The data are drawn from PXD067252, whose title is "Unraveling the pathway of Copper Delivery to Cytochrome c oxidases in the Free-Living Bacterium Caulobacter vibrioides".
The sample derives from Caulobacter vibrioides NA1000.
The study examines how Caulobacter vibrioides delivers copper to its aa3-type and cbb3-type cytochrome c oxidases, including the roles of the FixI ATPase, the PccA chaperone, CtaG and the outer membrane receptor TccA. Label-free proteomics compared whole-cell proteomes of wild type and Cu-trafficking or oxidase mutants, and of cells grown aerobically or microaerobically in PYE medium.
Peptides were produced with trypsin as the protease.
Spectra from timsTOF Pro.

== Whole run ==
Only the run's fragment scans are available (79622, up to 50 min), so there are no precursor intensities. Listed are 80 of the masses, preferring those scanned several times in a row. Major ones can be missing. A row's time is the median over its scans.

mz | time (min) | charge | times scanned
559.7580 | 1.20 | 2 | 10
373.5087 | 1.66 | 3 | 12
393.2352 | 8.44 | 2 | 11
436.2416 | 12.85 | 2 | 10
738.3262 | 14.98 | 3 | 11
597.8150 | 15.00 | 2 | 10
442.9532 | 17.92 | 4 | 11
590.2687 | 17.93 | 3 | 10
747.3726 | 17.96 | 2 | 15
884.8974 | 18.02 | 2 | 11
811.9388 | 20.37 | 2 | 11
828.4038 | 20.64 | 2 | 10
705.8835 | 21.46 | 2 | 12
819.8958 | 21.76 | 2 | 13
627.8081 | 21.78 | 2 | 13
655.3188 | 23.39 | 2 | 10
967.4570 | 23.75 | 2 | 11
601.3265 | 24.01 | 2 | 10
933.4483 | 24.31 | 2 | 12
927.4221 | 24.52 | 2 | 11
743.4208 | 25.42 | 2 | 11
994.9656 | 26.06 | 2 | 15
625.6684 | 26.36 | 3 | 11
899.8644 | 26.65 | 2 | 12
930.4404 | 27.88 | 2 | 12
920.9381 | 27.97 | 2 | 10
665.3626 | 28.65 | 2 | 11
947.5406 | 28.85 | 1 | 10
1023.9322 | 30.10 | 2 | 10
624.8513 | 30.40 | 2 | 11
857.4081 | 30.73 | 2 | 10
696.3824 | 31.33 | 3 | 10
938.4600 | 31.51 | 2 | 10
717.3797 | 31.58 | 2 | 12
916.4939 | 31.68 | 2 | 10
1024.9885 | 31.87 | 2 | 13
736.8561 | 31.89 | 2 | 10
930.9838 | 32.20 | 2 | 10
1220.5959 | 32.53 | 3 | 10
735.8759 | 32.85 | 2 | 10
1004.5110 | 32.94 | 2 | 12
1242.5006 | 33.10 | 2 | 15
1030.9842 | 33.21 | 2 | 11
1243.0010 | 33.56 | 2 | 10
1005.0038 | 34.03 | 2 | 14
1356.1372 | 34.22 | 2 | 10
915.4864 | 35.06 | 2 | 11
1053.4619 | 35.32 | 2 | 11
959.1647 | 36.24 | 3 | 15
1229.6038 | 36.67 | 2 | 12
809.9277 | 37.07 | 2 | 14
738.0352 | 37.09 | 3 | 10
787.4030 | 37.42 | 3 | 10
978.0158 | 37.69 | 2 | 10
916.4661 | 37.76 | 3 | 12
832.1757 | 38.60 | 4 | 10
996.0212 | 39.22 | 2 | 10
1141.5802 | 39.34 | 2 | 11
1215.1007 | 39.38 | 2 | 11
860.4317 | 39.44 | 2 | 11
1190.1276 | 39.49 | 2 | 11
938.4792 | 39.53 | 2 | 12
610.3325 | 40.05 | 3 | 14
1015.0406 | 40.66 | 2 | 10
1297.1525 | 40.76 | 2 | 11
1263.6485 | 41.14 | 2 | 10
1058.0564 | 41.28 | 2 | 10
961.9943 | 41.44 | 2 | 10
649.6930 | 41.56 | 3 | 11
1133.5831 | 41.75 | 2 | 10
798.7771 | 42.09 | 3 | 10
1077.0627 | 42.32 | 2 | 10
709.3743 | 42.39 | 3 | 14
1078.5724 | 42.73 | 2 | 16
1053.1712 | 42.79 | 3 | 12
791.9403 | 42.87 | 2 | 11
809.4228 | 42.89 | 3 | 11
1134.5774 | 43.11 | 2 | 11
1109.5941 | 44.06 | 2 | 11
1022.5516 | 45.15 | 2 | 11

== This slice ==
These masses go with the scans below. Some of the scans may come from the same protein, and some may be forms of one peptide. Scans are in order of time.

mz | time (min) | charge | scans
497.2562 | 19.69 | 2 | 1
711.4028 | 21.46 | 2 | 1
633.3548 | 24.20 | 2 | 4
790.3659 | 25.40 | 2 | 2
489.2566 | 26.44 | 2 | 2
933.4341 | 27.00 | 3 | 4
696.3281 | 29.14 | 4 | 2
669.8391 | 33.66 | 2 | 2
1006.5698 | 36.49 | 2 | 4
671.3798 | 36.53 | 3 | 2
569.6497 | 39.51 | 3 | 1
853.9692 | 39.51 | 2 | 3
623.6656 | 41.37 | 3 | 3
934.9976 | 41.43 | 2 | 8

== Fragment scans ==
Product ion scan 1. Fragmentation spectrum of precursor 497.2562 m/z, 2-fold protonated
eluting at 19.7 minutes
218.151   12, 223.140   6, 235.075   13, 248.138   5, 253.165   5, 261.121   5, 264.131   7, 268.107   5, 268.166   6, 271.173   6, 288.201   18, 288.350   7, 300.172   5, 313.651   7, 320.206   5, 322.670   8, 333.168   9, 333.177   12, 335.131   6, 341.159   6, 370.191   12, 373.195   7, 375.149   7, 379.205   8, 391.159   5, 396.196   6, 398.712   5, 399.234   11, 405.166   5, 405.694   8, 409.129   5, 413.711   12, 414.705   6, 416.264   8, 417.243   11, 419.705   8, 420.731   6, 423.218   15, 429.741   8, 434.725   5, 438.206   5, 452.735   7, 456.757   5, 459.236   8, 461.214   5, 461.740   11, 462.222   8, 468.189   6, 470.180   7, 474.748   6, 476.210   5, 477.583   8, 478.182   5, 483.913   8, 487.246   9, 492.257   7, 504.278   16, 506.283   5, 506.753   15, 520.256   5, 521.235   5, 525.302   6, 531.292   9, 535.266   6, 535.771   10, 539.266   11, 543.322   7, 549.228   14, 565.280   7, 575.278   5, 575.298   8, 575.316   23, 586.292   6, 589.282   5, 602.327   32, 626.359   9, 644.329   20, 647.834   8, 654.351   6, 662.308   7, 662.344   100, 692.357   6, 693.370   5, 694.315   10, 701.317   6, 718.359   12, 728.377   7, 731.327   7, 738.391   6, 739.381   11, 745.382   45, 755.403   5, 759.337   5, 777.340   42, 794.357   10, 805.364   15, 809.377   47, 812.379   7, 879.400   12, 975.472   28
Proposed sequence: ALM[Oxidation]SASEIR
Confidence in the match: 0.99
Other contenders: nothing close
Labelled peaks:
268.166  b3-CH4SO+
271.173  y2-NH3+
288.201  y2+
322.670  y6-H2O++
375.149  int(SASE)
396.196  y7-H2O++
399.234  y3-H2O+
417.243  y3+
452.735  y8-H2O++
461.740  y8++
487.246  y4-NH3+
504.278  y4+
575.316  y5+
644.329  y6-H2O+
662.344  y6+
745.382  y7-CH4SO+
809.377  y7+

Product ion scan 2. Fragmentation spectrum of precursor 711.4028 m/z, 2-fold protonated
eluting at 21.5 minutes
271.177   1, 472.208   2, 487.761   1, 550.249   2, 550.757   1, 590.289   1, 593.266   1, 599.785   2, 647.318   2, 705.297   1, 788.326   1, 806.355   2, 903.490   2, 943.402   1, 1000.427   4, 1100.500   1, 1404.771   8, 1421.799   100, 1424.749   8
Proposed sequence: RHVGQIETAAALR
Confidence in the match: 0.60
Other contenders: nothing close
Labelled peaks:
271.177  y2-NH3+
487.761  b9-H2O++
903.490  b8-H2O+
1421.799  prec+

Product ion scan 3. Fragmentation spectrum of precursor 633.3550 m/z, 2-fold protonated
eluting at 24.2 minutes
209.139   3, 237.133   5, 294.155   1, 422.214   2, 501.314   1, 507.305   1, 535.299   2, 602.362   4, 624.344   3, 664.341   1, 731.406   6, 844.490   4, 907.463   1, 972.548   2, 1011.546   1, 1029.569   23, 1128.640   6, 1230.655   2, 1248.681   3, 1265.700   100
Proposed sequence: HVGQIETAAALR
Confidence in the match: 0.99
Other contenders: nothing close
Labelled peaks:
209.139  a2+
237.133  b2+
294.155  b3+
422.214  b4+
501.314  y5+
507.305  a5+
535.299  b5+
602.362  y6+
624.344  prec-H2O++
664.341  b6+
731.406  y7+
844.490  y8+
907.463  b9+
972.548  y9+
1029.569  y10+
1128.640  y11+
1265.700  prec+

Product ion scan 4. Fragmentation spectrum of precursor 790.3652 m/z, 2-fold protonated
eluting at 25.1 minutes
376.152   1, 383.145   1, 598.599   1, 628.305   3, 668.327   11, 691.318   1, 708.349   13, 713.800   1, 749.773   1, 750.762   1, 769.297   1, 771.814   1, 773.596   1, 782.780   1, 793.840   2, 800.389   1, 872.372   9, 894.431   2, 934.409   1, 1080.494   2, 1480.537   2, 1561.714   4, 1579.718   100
Proposed sequence: EDERVQDPYC[Carbamidomethyl]LR
Confidence in the match: 0.60
Other contenders: nothing close
Labelled peaks:
376.152  int(DPY)
668.327  y10++
691.318  y5-NH3+
708.349  y5+
872.372  b7+
934.409  y7-NH3+
1579.718  prec+

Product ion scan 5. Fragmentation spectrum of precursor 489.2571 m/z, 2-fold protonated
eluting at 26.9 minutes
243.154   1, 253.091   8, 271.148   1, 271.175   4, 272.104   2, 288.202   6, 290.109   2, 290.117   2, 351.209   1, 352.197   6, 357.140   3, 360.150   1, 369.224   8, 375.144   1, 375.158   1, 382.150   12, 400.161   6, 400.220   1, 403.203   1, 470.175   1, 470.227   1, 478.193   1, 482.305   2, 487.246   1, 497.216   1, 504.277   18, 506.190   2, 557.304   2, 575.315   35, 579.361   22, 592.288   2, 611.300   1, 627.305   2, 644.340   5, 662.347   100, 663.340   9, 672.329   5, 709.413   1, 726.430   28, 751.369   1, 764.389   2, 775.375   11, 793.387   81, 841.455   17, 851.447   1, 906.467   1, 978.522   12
Relative to scan 1, this peptide measures about 16.00 Da lighter. The peaks in common include scan 1's y2+, y4+, y5+ and y6+. Moved by the same mass: that scan's y7+ to 793.387.
Proposed sequence: ALMSASEIR
Confidence in the match: 0.99
Other contenders: nothing close
Labelled peaks:
271.175  y2-NH3+
272.104  int(MSA-H2O)
288.202  y2+
290.117  int(MSA)
400.220  y3-NH3+
403.203  b4+
487.246  y4-NH3+
504.277  y4+
557.304  y5-H2O+
575.315  y5+
644.340  y6-H2O+
662.347  y6+
775.375  y7-H2O+
793.387  y7+
906.467  y8+
Likely also present: HDFPLPPR (2+), giving b2+ 253.091, y3+ 369.224, b3+ 400.161, b4+ 497.216, y5+ 579.361, y6+ 726.430, y7+ 841.455

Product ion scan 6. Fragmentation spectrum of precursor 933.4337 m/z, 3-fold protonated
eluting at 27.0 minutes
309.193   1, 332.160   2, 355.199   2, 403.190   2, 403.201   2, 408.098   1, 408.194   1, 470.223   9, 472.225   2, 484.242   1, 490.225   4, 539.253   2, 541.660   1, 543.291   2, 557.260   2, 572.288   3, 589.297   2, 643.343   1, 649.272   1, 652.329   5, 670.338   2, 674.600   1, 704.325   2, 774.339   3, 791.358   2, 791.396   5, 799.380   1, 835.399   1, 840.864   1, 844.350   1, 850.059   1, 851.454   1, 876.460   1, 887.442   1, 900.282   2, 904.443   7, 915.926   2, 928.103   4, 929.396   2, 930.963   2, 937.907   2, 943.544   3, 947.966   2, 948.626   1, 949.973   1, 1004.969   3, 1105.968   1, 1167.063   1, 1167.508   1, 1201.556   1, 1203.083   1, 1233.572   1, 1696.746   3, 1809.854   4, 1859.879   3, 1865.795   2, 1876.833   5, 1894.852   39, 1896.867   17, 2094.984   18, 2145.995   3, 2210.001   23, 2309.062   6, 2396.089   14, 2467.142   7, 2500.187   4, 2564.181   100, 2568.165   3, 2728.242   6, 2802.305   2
Proposed sequence: AYPASVDSIPTSANQEDHVSM[Oxidation]AAHGAR
Confidence in the match: 0.90
Other contenders: nothing close
Labelled peaks:
332.160  b3+
355.199  int(PASV)
403.201  b4+
470.223  int(PASVD)
472.225  b5-H2O+
490.225  b5+
557.260  int(PASVDS)
589.297  b6+
704.325  b7+
791.358  b8+
851.454  y9-CH4SO+
904.443  b9+
1696.746  y16+
1876.833  y18-H2O+
1894.852  y18+
2094.984  y20+
2145.995  y21-CH4SO+
2210.001  y21+
2309.062  y22+
2396.089  y23+
2467.142  y24+
2500.187  y25-CH4SO+
2564.181  y25+

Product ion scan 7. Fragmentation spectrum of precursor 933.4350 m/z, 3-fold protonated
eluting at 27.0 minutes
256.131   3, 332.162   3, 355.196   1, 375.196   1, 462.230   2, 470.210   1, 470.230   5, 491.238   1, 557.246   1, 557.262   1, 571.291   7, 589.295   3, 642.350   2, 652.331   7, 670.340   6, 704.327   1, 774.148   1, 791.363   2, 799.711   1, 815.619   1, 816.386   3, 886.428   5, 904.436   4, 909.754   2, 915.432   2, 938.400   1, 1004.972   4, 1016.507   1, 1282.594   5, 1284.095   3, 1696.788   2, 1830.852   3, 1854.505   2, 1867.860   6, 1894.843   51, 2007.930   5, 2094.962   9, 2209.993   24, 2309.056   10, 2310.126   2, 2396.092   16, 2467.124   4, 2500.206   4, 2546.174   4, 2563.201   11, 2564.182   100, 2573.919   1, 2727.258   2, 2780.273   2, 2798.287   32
Same precursor as scan 6 and at about the same time. The peaks in common include scan 6's b9+, y18+, y20+, y21+, y22+, y23+, y24+ and y25+.
Proposed sequence: AYPASVDSIPTSANQEDHVSM[Oxidation]AAHGAR
Confidence in the match: 0.90
Other contenders: nothing close
Labelled peaks:
256.131  int(PAS)
332.162  b3+
355.196  int(PASV)
571.291  b6-H2O+
589.295  b6+
704.327  b7+
791.363  b8+
816.386  y8+
886.428  b9-H2O+
904.436  b9+
909.754  y26+++
1282.594  y25++
1830.852  y18-CH4SO+
1894.843  y18+
2007.930  y19+
2094.962  y20+
2209.993  y21+
2309.056  y22+
2396.092  y23+
2467.124  y24+
2546.174  y25-H2O+
2564.182  y25+
2727.258  y26+
2798.287  prec+

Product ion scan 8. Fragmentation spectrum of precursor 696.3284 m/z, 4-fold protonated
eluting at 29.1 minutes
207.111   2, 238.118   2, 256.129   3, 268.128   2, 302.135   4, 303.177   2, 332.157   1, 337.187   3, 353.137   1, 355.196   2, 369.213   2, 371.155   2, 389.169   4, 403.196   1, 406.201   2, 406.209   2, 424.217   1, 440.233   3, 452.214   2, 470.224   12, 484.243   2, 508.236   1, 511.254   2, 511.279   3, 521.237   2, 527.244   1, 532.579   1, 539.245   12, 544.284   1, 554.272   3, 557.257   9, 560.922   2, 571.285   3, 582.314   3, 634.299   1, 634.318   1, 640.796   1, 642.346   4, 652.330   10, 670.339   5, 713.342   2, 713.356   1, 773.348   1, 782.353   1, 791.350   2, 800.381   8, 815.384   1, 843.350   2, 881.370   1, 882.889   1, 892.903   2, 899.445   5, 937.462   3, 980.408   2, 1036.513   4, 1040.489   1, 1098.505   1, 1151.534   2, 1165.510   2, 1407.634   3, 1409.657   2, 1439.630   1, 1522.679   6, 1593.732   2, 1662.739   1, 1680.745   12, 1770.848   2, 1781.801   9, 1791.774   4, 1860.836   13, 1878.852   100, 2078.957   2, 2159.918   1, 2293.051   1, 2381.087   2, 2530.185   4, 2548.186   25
Relative to scan 6, this peptide measures about 15.99 Da lighter. Recurring here: scan 6's b3+, b4+ and b8+. Shifted by that mass: scan 6's y16+ to 1680.745, y18+ to 1878.852, y20+ to 2078.957, y22+ to 2293.051, y25+ to 2548.186.
Proposed sequence: AYPASVDSIPTSANQEDHVSMAAHGAR
Confidence in the match: 0.99
Other contenders: nothing close
Labelled peaks:
207.111  a2+
238.118  int(PAS-H2O)
256.129  int(PAS)
302.135  int(SVD)
303.177  y3+
332.157  b3+
355.196  int(PASV)
389.169  int(SVDS)
403.196  b4+
440.233  y4+
470.224  y13+++
508.236  y14+++
511.279  y5+
557.257  int(PASVDS)
560.922  y16+++
571.285  b6-H2O+
582.314  y6+
640.796  y12++
713.356  y7+
773.348  b8-H2O+
791.350  b8+
800.381  y8+
882.889  y17-NH3++
899.445  y9+
1036.513  y10+
1151.534  y11+
1522.679  y14+
1593.732  y15+
1662.739  y16-H2O+
1680.745  y16+
1781.801  y17+
1860.836  y18-H2O+
1878.852  y18+
2078.957  y20+
2293.051  y22+
2530.185  y25-H2O+
2548.186  y25+

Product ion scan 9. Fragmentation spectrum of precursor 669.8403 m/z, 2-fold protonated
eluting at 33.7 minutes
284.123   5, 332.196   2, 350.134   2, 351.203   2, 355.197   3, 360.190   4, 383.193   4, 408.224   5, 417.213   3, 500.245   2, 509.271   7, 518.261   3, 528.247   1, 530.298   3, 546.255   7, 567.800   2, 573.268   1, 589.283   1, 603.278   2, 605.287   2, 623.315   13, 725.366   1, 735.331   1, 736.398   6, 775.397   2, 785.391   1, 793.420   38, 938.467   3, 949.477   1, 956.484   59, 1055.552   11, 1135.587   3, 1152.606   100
Proposed sequence: GEPVYGINTGFGK
Confidence in the match: 0.99
Other contenders: nothing close
Labelled peaks:
284.123  b3+
351.203  y3+
355.197  a4+
360.190  y7-NH3++
383.193  b4+
408.224  y4+
417.213  int(PVYG)
509.271  y5+
518.261  a5+
528.247  b5-H2O+
530.298  int(PVYGI)
546.255  b5+
567.800  y11-H2O++
603.278  b6+
623.315  y6+
736.398  y7+
793.420  y8+
938.467  y9-H2O+
956.484  y9+
1055.552  y10+
1135.587  y11-NH3+
1152.606  y11+

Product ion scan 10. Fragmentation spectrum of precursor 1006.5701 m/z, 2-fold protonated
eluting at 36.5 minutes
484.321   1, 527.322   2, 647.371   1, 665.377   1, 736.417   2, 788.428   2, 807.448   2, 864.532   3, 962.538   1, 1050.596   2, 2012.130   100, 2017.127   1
Proposed sequence: NIVLSHAAGVGEPSPVPVIR
Confidence in the match: 0.60
Other contenders: nothing close
Labelled peaks:
484.321  y4+
527.322  b5+
788.428  b8-H2O+
864.532  y8+
962.538  b10+
1050.596  y10+
2012.130  prec+

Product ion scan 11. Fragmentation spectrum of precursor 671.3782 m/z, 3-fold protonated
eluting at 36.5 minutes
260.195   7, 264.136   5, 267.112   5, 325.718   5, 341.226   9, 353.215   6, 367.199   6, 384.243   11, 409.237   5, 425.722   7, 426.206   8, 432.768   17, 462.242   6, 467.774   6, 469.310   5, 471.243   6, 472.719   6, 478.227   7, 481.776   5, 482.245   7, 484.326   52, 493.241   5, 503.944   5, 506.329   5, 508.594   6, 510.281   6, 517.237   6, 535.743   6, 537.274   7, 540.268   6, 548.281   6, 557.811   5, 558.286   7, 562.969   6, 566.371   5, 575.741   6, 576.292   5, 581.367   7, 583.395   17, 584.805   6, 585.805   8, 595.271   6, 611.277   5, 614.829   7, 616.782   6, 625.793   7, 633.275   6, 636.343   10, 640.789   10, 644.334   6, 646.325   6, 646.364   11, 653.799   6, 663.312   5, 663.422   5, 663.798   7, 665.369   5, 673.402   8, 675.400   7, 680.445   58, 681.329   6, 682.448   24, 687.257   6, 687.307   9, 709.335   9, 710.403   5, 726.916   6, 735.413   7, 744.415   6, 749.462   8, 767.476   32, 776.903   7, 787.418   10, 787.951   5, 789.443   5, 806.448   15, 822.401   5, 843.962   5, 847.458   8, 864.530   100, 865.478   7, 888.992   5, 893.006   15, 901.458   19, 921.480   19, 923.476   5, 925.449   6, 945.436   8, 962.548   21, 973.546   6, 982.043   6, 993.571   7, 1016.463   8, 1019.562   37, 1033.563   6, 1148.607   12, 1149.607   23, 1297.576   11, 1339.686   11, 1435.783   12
Proposed sequence: NIVLSHAAGVGEPSPVPVIR
Confidence in the match: 0.99
Other contenders: nothing close
Labelled peaks:
384.243  y7++
432.768  y8++
481.776  b10++
484.326  y4+
510.281  b11++
566.371  y5-NH3+
583.395  y5+
614.829  b13-NH3++
646.364  b6-H2O+
663.422  y6-NH3+
665.369  prec-H2O+++
680.445  y6+
735.413  b7+
749.462  y7-H2O+
767.476  y7+
806.448  b8+
864.530  y8+
893.006  y18++
962.548  b10+
993.571  y9+
1019.562  b11+
1033.563  y10-NH3+
1148.607  b12+

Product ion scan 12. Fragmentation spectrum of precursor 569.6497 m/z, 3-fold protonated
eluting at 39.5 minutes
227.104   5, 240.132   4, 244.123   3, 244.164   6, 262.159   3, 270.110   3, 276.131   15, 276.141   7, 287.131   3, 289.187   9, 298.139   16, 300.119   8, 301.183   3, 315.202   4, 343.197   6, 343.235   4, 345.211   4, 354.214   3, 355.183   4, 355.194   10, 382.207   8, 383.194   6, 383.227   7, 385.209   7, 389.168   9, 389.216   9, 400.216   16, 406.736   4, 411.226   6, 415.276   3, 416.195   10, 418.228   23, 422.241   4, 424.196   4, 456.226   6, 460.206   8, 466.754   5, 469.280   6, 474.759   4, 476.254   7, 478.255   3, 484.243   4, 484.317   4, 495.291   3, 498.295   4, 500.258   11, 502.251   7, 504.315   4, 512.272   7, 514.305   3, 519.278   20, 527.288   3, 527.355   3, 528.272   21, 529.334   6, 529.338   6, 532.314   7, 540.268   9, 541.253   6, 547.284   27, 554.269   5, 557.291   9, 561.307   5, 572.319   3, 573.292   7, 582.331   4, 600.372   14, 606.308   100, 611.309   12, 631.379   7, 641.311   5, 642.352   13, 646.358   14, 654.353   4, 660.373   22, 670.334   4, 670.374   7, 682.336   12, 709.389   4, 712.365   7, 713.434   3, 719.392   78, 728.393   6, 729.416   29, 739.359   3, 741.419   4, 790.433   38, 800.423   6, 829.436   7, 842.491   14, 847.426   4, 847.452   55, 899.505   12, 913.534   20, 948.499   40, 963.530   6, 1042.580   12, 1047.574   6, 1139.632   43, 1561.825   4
Proposed sequence: LFQSALVTGALSTEAAK
Confidence in the match: 0.99
Other contenders: nothing close
Labelled peaks:
289.187  y3+
343.197  int(TGAL)
389.168  int(STEA)
389.216  b3+
400.216  y4-H2O+
418.228  y4+
474.759  y10++
476.254  b4+
502.251  y5-NH3+
519.278  y5+
547.284  b5+
572.319  y12-NH3++
606.308  y6+
642.352  b6-H2O+
660.373  b6+
719.392  y7+
741.419  b7-H2O+
790.433  y8+
829.436  y9-H2O+
842.491  b8-H2O+
847.452  y9+
899.505  b9-H2O+
948.499  y10+
1047.574  y11+

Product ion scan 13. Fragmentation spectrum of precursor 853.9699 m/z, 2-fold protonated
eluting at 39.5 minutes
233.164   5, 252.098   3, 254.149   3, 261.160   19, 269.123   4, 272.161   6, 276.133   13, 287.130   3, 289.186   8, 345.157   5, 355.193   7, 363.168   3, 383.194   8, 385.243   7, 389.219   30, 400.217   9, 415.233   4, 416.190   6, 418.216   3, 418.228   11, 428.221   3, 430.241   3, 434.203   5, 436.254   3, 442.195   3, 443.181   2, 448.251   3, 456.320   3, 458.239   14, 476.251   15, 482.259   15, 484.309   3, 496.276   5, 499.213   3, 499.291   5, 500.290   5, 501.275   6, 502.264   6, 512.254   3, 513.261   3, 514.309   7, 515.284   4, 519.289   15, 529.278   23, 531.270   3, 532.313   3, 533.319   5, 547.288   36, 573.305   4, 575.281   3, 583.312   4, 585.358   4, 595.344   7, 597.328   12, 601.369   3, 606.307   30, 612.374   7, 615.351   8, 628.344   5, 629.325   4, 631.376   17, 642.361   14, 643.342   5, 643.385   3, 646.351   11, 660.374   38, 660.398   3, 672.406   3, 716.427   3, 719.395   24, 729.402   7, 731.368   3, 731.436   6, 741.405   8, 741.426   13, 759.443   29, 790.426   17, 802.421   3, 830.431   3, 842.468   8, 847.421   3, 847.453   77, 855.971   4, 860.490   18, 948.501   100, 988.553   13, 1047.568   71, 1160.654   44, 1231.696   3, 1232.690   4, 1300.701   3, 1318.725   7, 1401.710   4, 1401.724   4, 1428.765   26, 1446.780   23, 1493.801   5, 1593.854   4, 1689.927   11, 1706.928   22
The same neutral mass as scan 12, at another charge and at about the same time. Shared peaks include scan 12's y3+, y4+, y6+, y7+, y8+, y9+, y10+ and y11+.
Proposed sequence: LFQSALVTGALSTEAAK
Confidence in the match: 0.99
Other contenders: nothing close
Labelled peaks:
233.164  a2+
261.160  b2+
272.161  y3-NH3+
276.133  int(FQ)
289.186  y3+
345.157  int(FQS-H2O)
363.168  int(FQS)
385.243  int(ALVT)
389.219  b3+
400.217  y4-H2O+
418.228  y4+
434.203  int(FQSA)
458.239  b4-H2O+
476.251  b4+
515.284  y11-H2O++
529.278  b5-H2O+
547.288  b5+
606.307  y6+
642.361  b6-H2O+
643.342  b6-NH3+
660.374  b6+
719.395  y7+
741.426  b7-H2O+
759.443  b7+
790.426  y8+
830.431  y9-NH3+
847.453  y9+
860.490  b8+
948.501  y10+
988.553  b10+
1047.568  y11+
1160.654  y12+
1231.696  y13+
1232.690  y13+ 13C
1300.701  y14-H2O+
1318.725  y14+
1401.724  b14-NH3+
1428.765  y15-H2O+
1446.780  y15+
1593.854  y16+
1706.928  prec+

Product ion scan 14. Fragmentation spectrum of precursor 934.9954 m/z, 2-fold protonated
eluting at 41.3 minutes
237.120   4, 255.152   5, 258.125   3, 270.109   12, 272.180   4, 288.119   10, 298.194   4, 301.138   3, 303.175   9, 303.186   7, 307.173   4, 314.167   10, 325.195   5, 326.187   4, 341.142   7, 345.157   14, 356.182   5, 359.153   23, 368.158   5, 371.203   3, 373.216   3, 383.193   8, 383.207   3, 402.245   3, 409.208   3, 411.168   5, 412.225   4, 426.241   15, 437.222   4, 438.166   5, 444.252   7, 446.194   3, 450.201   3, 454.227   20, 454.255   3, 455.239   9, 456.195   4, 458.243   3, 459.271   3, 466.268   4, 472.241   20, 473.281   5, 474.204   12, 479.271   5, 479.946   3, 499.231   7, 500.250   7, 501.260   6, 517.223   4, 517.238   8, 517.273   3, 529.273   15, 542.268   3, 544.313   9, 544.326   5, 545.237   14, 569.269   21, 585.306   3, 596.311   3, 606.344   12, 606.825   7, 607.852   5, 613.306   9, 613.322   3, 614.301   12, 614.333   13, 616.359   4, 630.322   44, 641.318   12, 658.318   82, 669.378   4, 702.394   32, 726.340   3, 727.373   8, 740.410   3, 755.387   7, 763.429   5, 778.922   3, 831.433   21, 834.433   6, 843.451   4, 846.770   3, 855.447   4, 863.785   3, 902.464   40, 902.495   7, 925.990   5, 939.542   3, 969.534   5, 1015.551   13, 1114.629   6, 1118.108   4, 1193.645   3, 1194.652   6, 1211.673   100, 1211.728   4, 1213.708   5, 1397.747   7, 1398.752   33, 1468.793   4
Proposed sequence: LAESAWPVIAESAAAVQR
Confidence in the match: 0.99
Other contenders: nothing close
Labelled peaks:
258.125  int(AW)
270.109  int(AES-H2O)
288.119  int(AES)
303.175  y2+
314.167  b3+
345.157  int(SAW)
359.153  int(AESA)
383.193  b4-H2O+
383.207  int(WPV)
402.245  y3+
454.227  b5-H2O+
472.241  b5+
473.281  y4+
544.326  y5+
606.344  y12++
630.322  a6+
658.318  b6+
702.394  y7+
727.373  a7+
755.387  b7+
831.433  y8+
834.433  y16-NH3++
902.464  y9+
925.990  prec-H2O++
1015.551  y10+
1114.629  y11+
1193.645  y12-H2O+
1194.652  y12-NH3+
1211.673  y12+
1397.747  y13+
1468.793  y14+

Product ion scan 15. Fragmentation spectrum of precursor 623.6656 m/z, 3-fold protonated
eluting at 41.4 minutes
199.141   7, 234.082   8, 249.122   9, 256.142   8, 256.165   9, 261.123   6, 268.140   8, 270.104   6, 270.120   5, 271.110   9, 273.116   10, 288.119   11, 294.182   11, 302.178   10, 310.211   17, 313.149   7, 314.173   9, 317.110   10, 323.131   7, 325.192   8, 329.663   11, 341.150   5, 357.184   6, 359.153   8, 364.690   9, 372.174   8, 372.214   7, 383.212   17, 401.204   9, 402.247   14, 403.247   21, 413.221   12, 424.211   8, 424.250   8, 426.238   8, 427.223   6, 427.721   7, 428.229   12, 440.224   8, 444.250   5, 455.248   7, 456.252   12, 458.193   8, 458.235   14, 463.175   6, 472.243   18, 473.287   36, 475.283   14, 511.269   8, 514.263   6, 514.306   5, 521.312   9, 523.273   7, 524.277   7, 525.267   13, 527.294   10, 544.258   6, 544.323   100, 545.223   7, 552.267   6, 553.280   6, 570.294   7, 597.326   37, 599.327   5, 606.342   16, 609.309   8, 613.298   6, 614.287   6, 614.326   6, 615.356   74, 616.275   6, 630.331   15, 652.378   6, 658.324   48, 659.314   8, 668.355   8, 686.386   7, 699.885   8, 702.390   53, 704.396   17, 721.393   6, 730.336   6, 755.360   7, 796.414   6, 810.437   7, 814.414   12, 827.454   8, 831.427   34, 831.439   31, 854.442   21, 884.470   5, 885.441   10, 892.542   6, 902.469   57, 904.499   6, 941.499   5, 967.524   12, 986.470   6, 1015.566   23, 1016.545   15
Same neutral mass as scan 14, in a different charge state and at about the same time. The peaks in common include scan 14's y3+, y4+, y5+, y7+, y8+, y9+, y10+ and y12++.
Proposed sequence: LAESAWPVIAESAAAVQR
Confidence in the match: 0.99
Other contenders: nothing close
Labelled peaks:
288.119  int(AES)
310.211  int(PVI)
314.173  b3+
401.204  b4+
402.247  y3+
444.250  a5+
456.252  y4-NH3+
472.243  b5+
473.287  y4+
527.294  y5-NH3+
544.323  y5+
597.326  y12-H2O++
606.342  y12++
615.356  y6+
658.324  b6+
702.390  y7+
755.360  b7+
814.414  y8-NH3+
831.427  y8+
854.442  b8+
884.470  y9-H2O+
885.441  y9-NH3+
902.469  y9+
967.524  b9+
1015.566  y10+

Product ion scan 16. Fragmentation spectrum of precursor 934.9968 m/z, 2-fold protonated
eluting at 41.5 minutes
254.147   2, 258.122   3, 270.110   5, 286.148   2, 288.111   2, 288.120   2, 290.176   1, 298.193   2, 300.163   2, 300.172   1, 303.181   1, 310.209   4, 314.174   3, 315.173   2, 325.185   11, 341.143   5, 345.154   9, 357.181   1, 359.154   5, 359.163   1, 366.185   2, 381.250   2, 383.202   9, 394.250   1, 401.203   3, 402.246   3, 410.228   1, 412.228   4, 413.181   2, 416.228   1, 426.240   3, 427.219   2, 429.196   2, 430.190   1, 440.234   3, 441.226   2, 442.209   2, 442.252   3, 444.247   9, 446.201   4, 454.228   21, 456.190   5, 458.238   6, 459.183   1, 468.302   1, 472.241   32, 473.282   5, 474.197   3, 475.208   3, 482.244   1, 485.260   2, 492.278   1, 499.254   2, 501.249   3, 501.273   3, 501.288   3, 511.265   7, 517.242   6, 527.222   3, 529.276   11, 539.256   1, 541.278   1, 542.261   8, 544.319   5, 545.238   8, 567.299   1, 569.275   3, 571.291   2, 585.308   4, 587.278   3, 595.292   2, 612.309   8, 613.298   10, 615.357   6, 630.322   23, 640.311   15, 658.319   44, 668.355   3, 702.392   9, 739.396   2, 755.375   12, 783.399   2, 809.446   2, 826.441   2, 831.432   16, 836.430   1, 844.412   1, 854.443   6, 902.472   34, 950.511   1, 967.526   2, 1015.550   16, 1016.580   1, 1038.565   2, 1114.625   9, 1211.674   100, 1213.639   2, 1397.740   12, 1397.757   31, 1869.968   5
Same precursor as scan 14 and at about the same time. Shared peaks include scan 14's y5+, y7+, y8+, y9+, y10+, y11+, y12+ and y13+.
Proposed sequence: LAESAWPVIAESAAAVQR
Confidence in the match: 0.99
Other contenders: nothing close
Labelled peaks:
258.122  int(AW)
270.110  int(AES-H2O)
286.148  y2-NH3+
288.120  int(AES)
303.181  y2+
314.174  b3+
345.154  int(SAW)
359.154  int(AESA)
381.250  int(PVIA)
401.203  b4+
402.246  y3+
442.209  int(SAWP)
444.247  a5+
454.228  b5-H2O+
472.241  b5+
473.282  y4+
474.197  int(ESAW)
544.319  y5+
615.357  y6+
630.322  a6+
640.311  b6-H2O+
658.319  b6+
702.392  y7+
755.375  b7+
826.441  a8+
831.432  y8+
836.430  b8-H2O+
854.443  b8+
902.472  y9+
967.526  b9+
1015.550  y10+
1038.565  b10+
1114.625  y11+
1211.674  y12+
1397.757  y13+

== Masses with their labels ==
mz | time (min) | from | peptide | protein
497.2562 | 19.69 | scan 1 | ALM[Oxidation]SASEIR | hutH
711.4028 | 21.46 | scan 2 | RHVGQIETAAALR (uncertain) | hutH, if the peptide is right
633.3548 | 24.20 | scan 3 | HVGQIETAAALR | hutH
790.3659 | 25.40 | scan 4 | EDERVQDPYC[Carbamidomethyl]LR (uncertain) | hutH, if the peptide is right
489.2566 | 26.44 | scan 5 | ALMSASEIR | hutH
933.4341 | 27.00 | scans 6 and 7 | AYPASVDSIPTSANQEDHVSM[Oxidation]AAHGAR | hutH
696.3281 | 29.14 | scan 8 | AYPASVDSIPTSANQEDHVSMAAHGAR | hutH
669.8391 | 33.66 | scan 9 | GEPVYGINTGFGK | hutH
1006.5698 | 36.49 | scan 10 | NIVLSHAAGVGEPSPVPVIR (uncertain) | hutH, if the peptide is right
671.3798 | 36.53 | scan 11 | NIVLSHAAGVGEPSPVPVIR | hutH
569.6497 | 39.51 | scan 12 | LFQSALVTGALSTEAAK | hutH
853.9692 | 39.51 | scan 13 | LFQSALVTGALSTEAAK | hutH
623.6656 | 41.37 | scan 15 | LAESAWPVIAESAAAVQR | hutH
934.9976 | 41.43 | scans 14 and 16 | LAESAWPVIAESAAAVQR | hutH

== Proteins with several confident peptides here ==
- Scans 1, 3, 5, 6, 7, 8, 9, 11, 12, 13, 14, 15 and 16: 7 peptides of Histidine ammonia-lyase (hutH, B8H2S1). These scans cover residues 31-48, 53-65, 82-101, 218-234, 250-270 and 403-429 of its 513 residues. Scans 2, 4 and 10 may belong here too.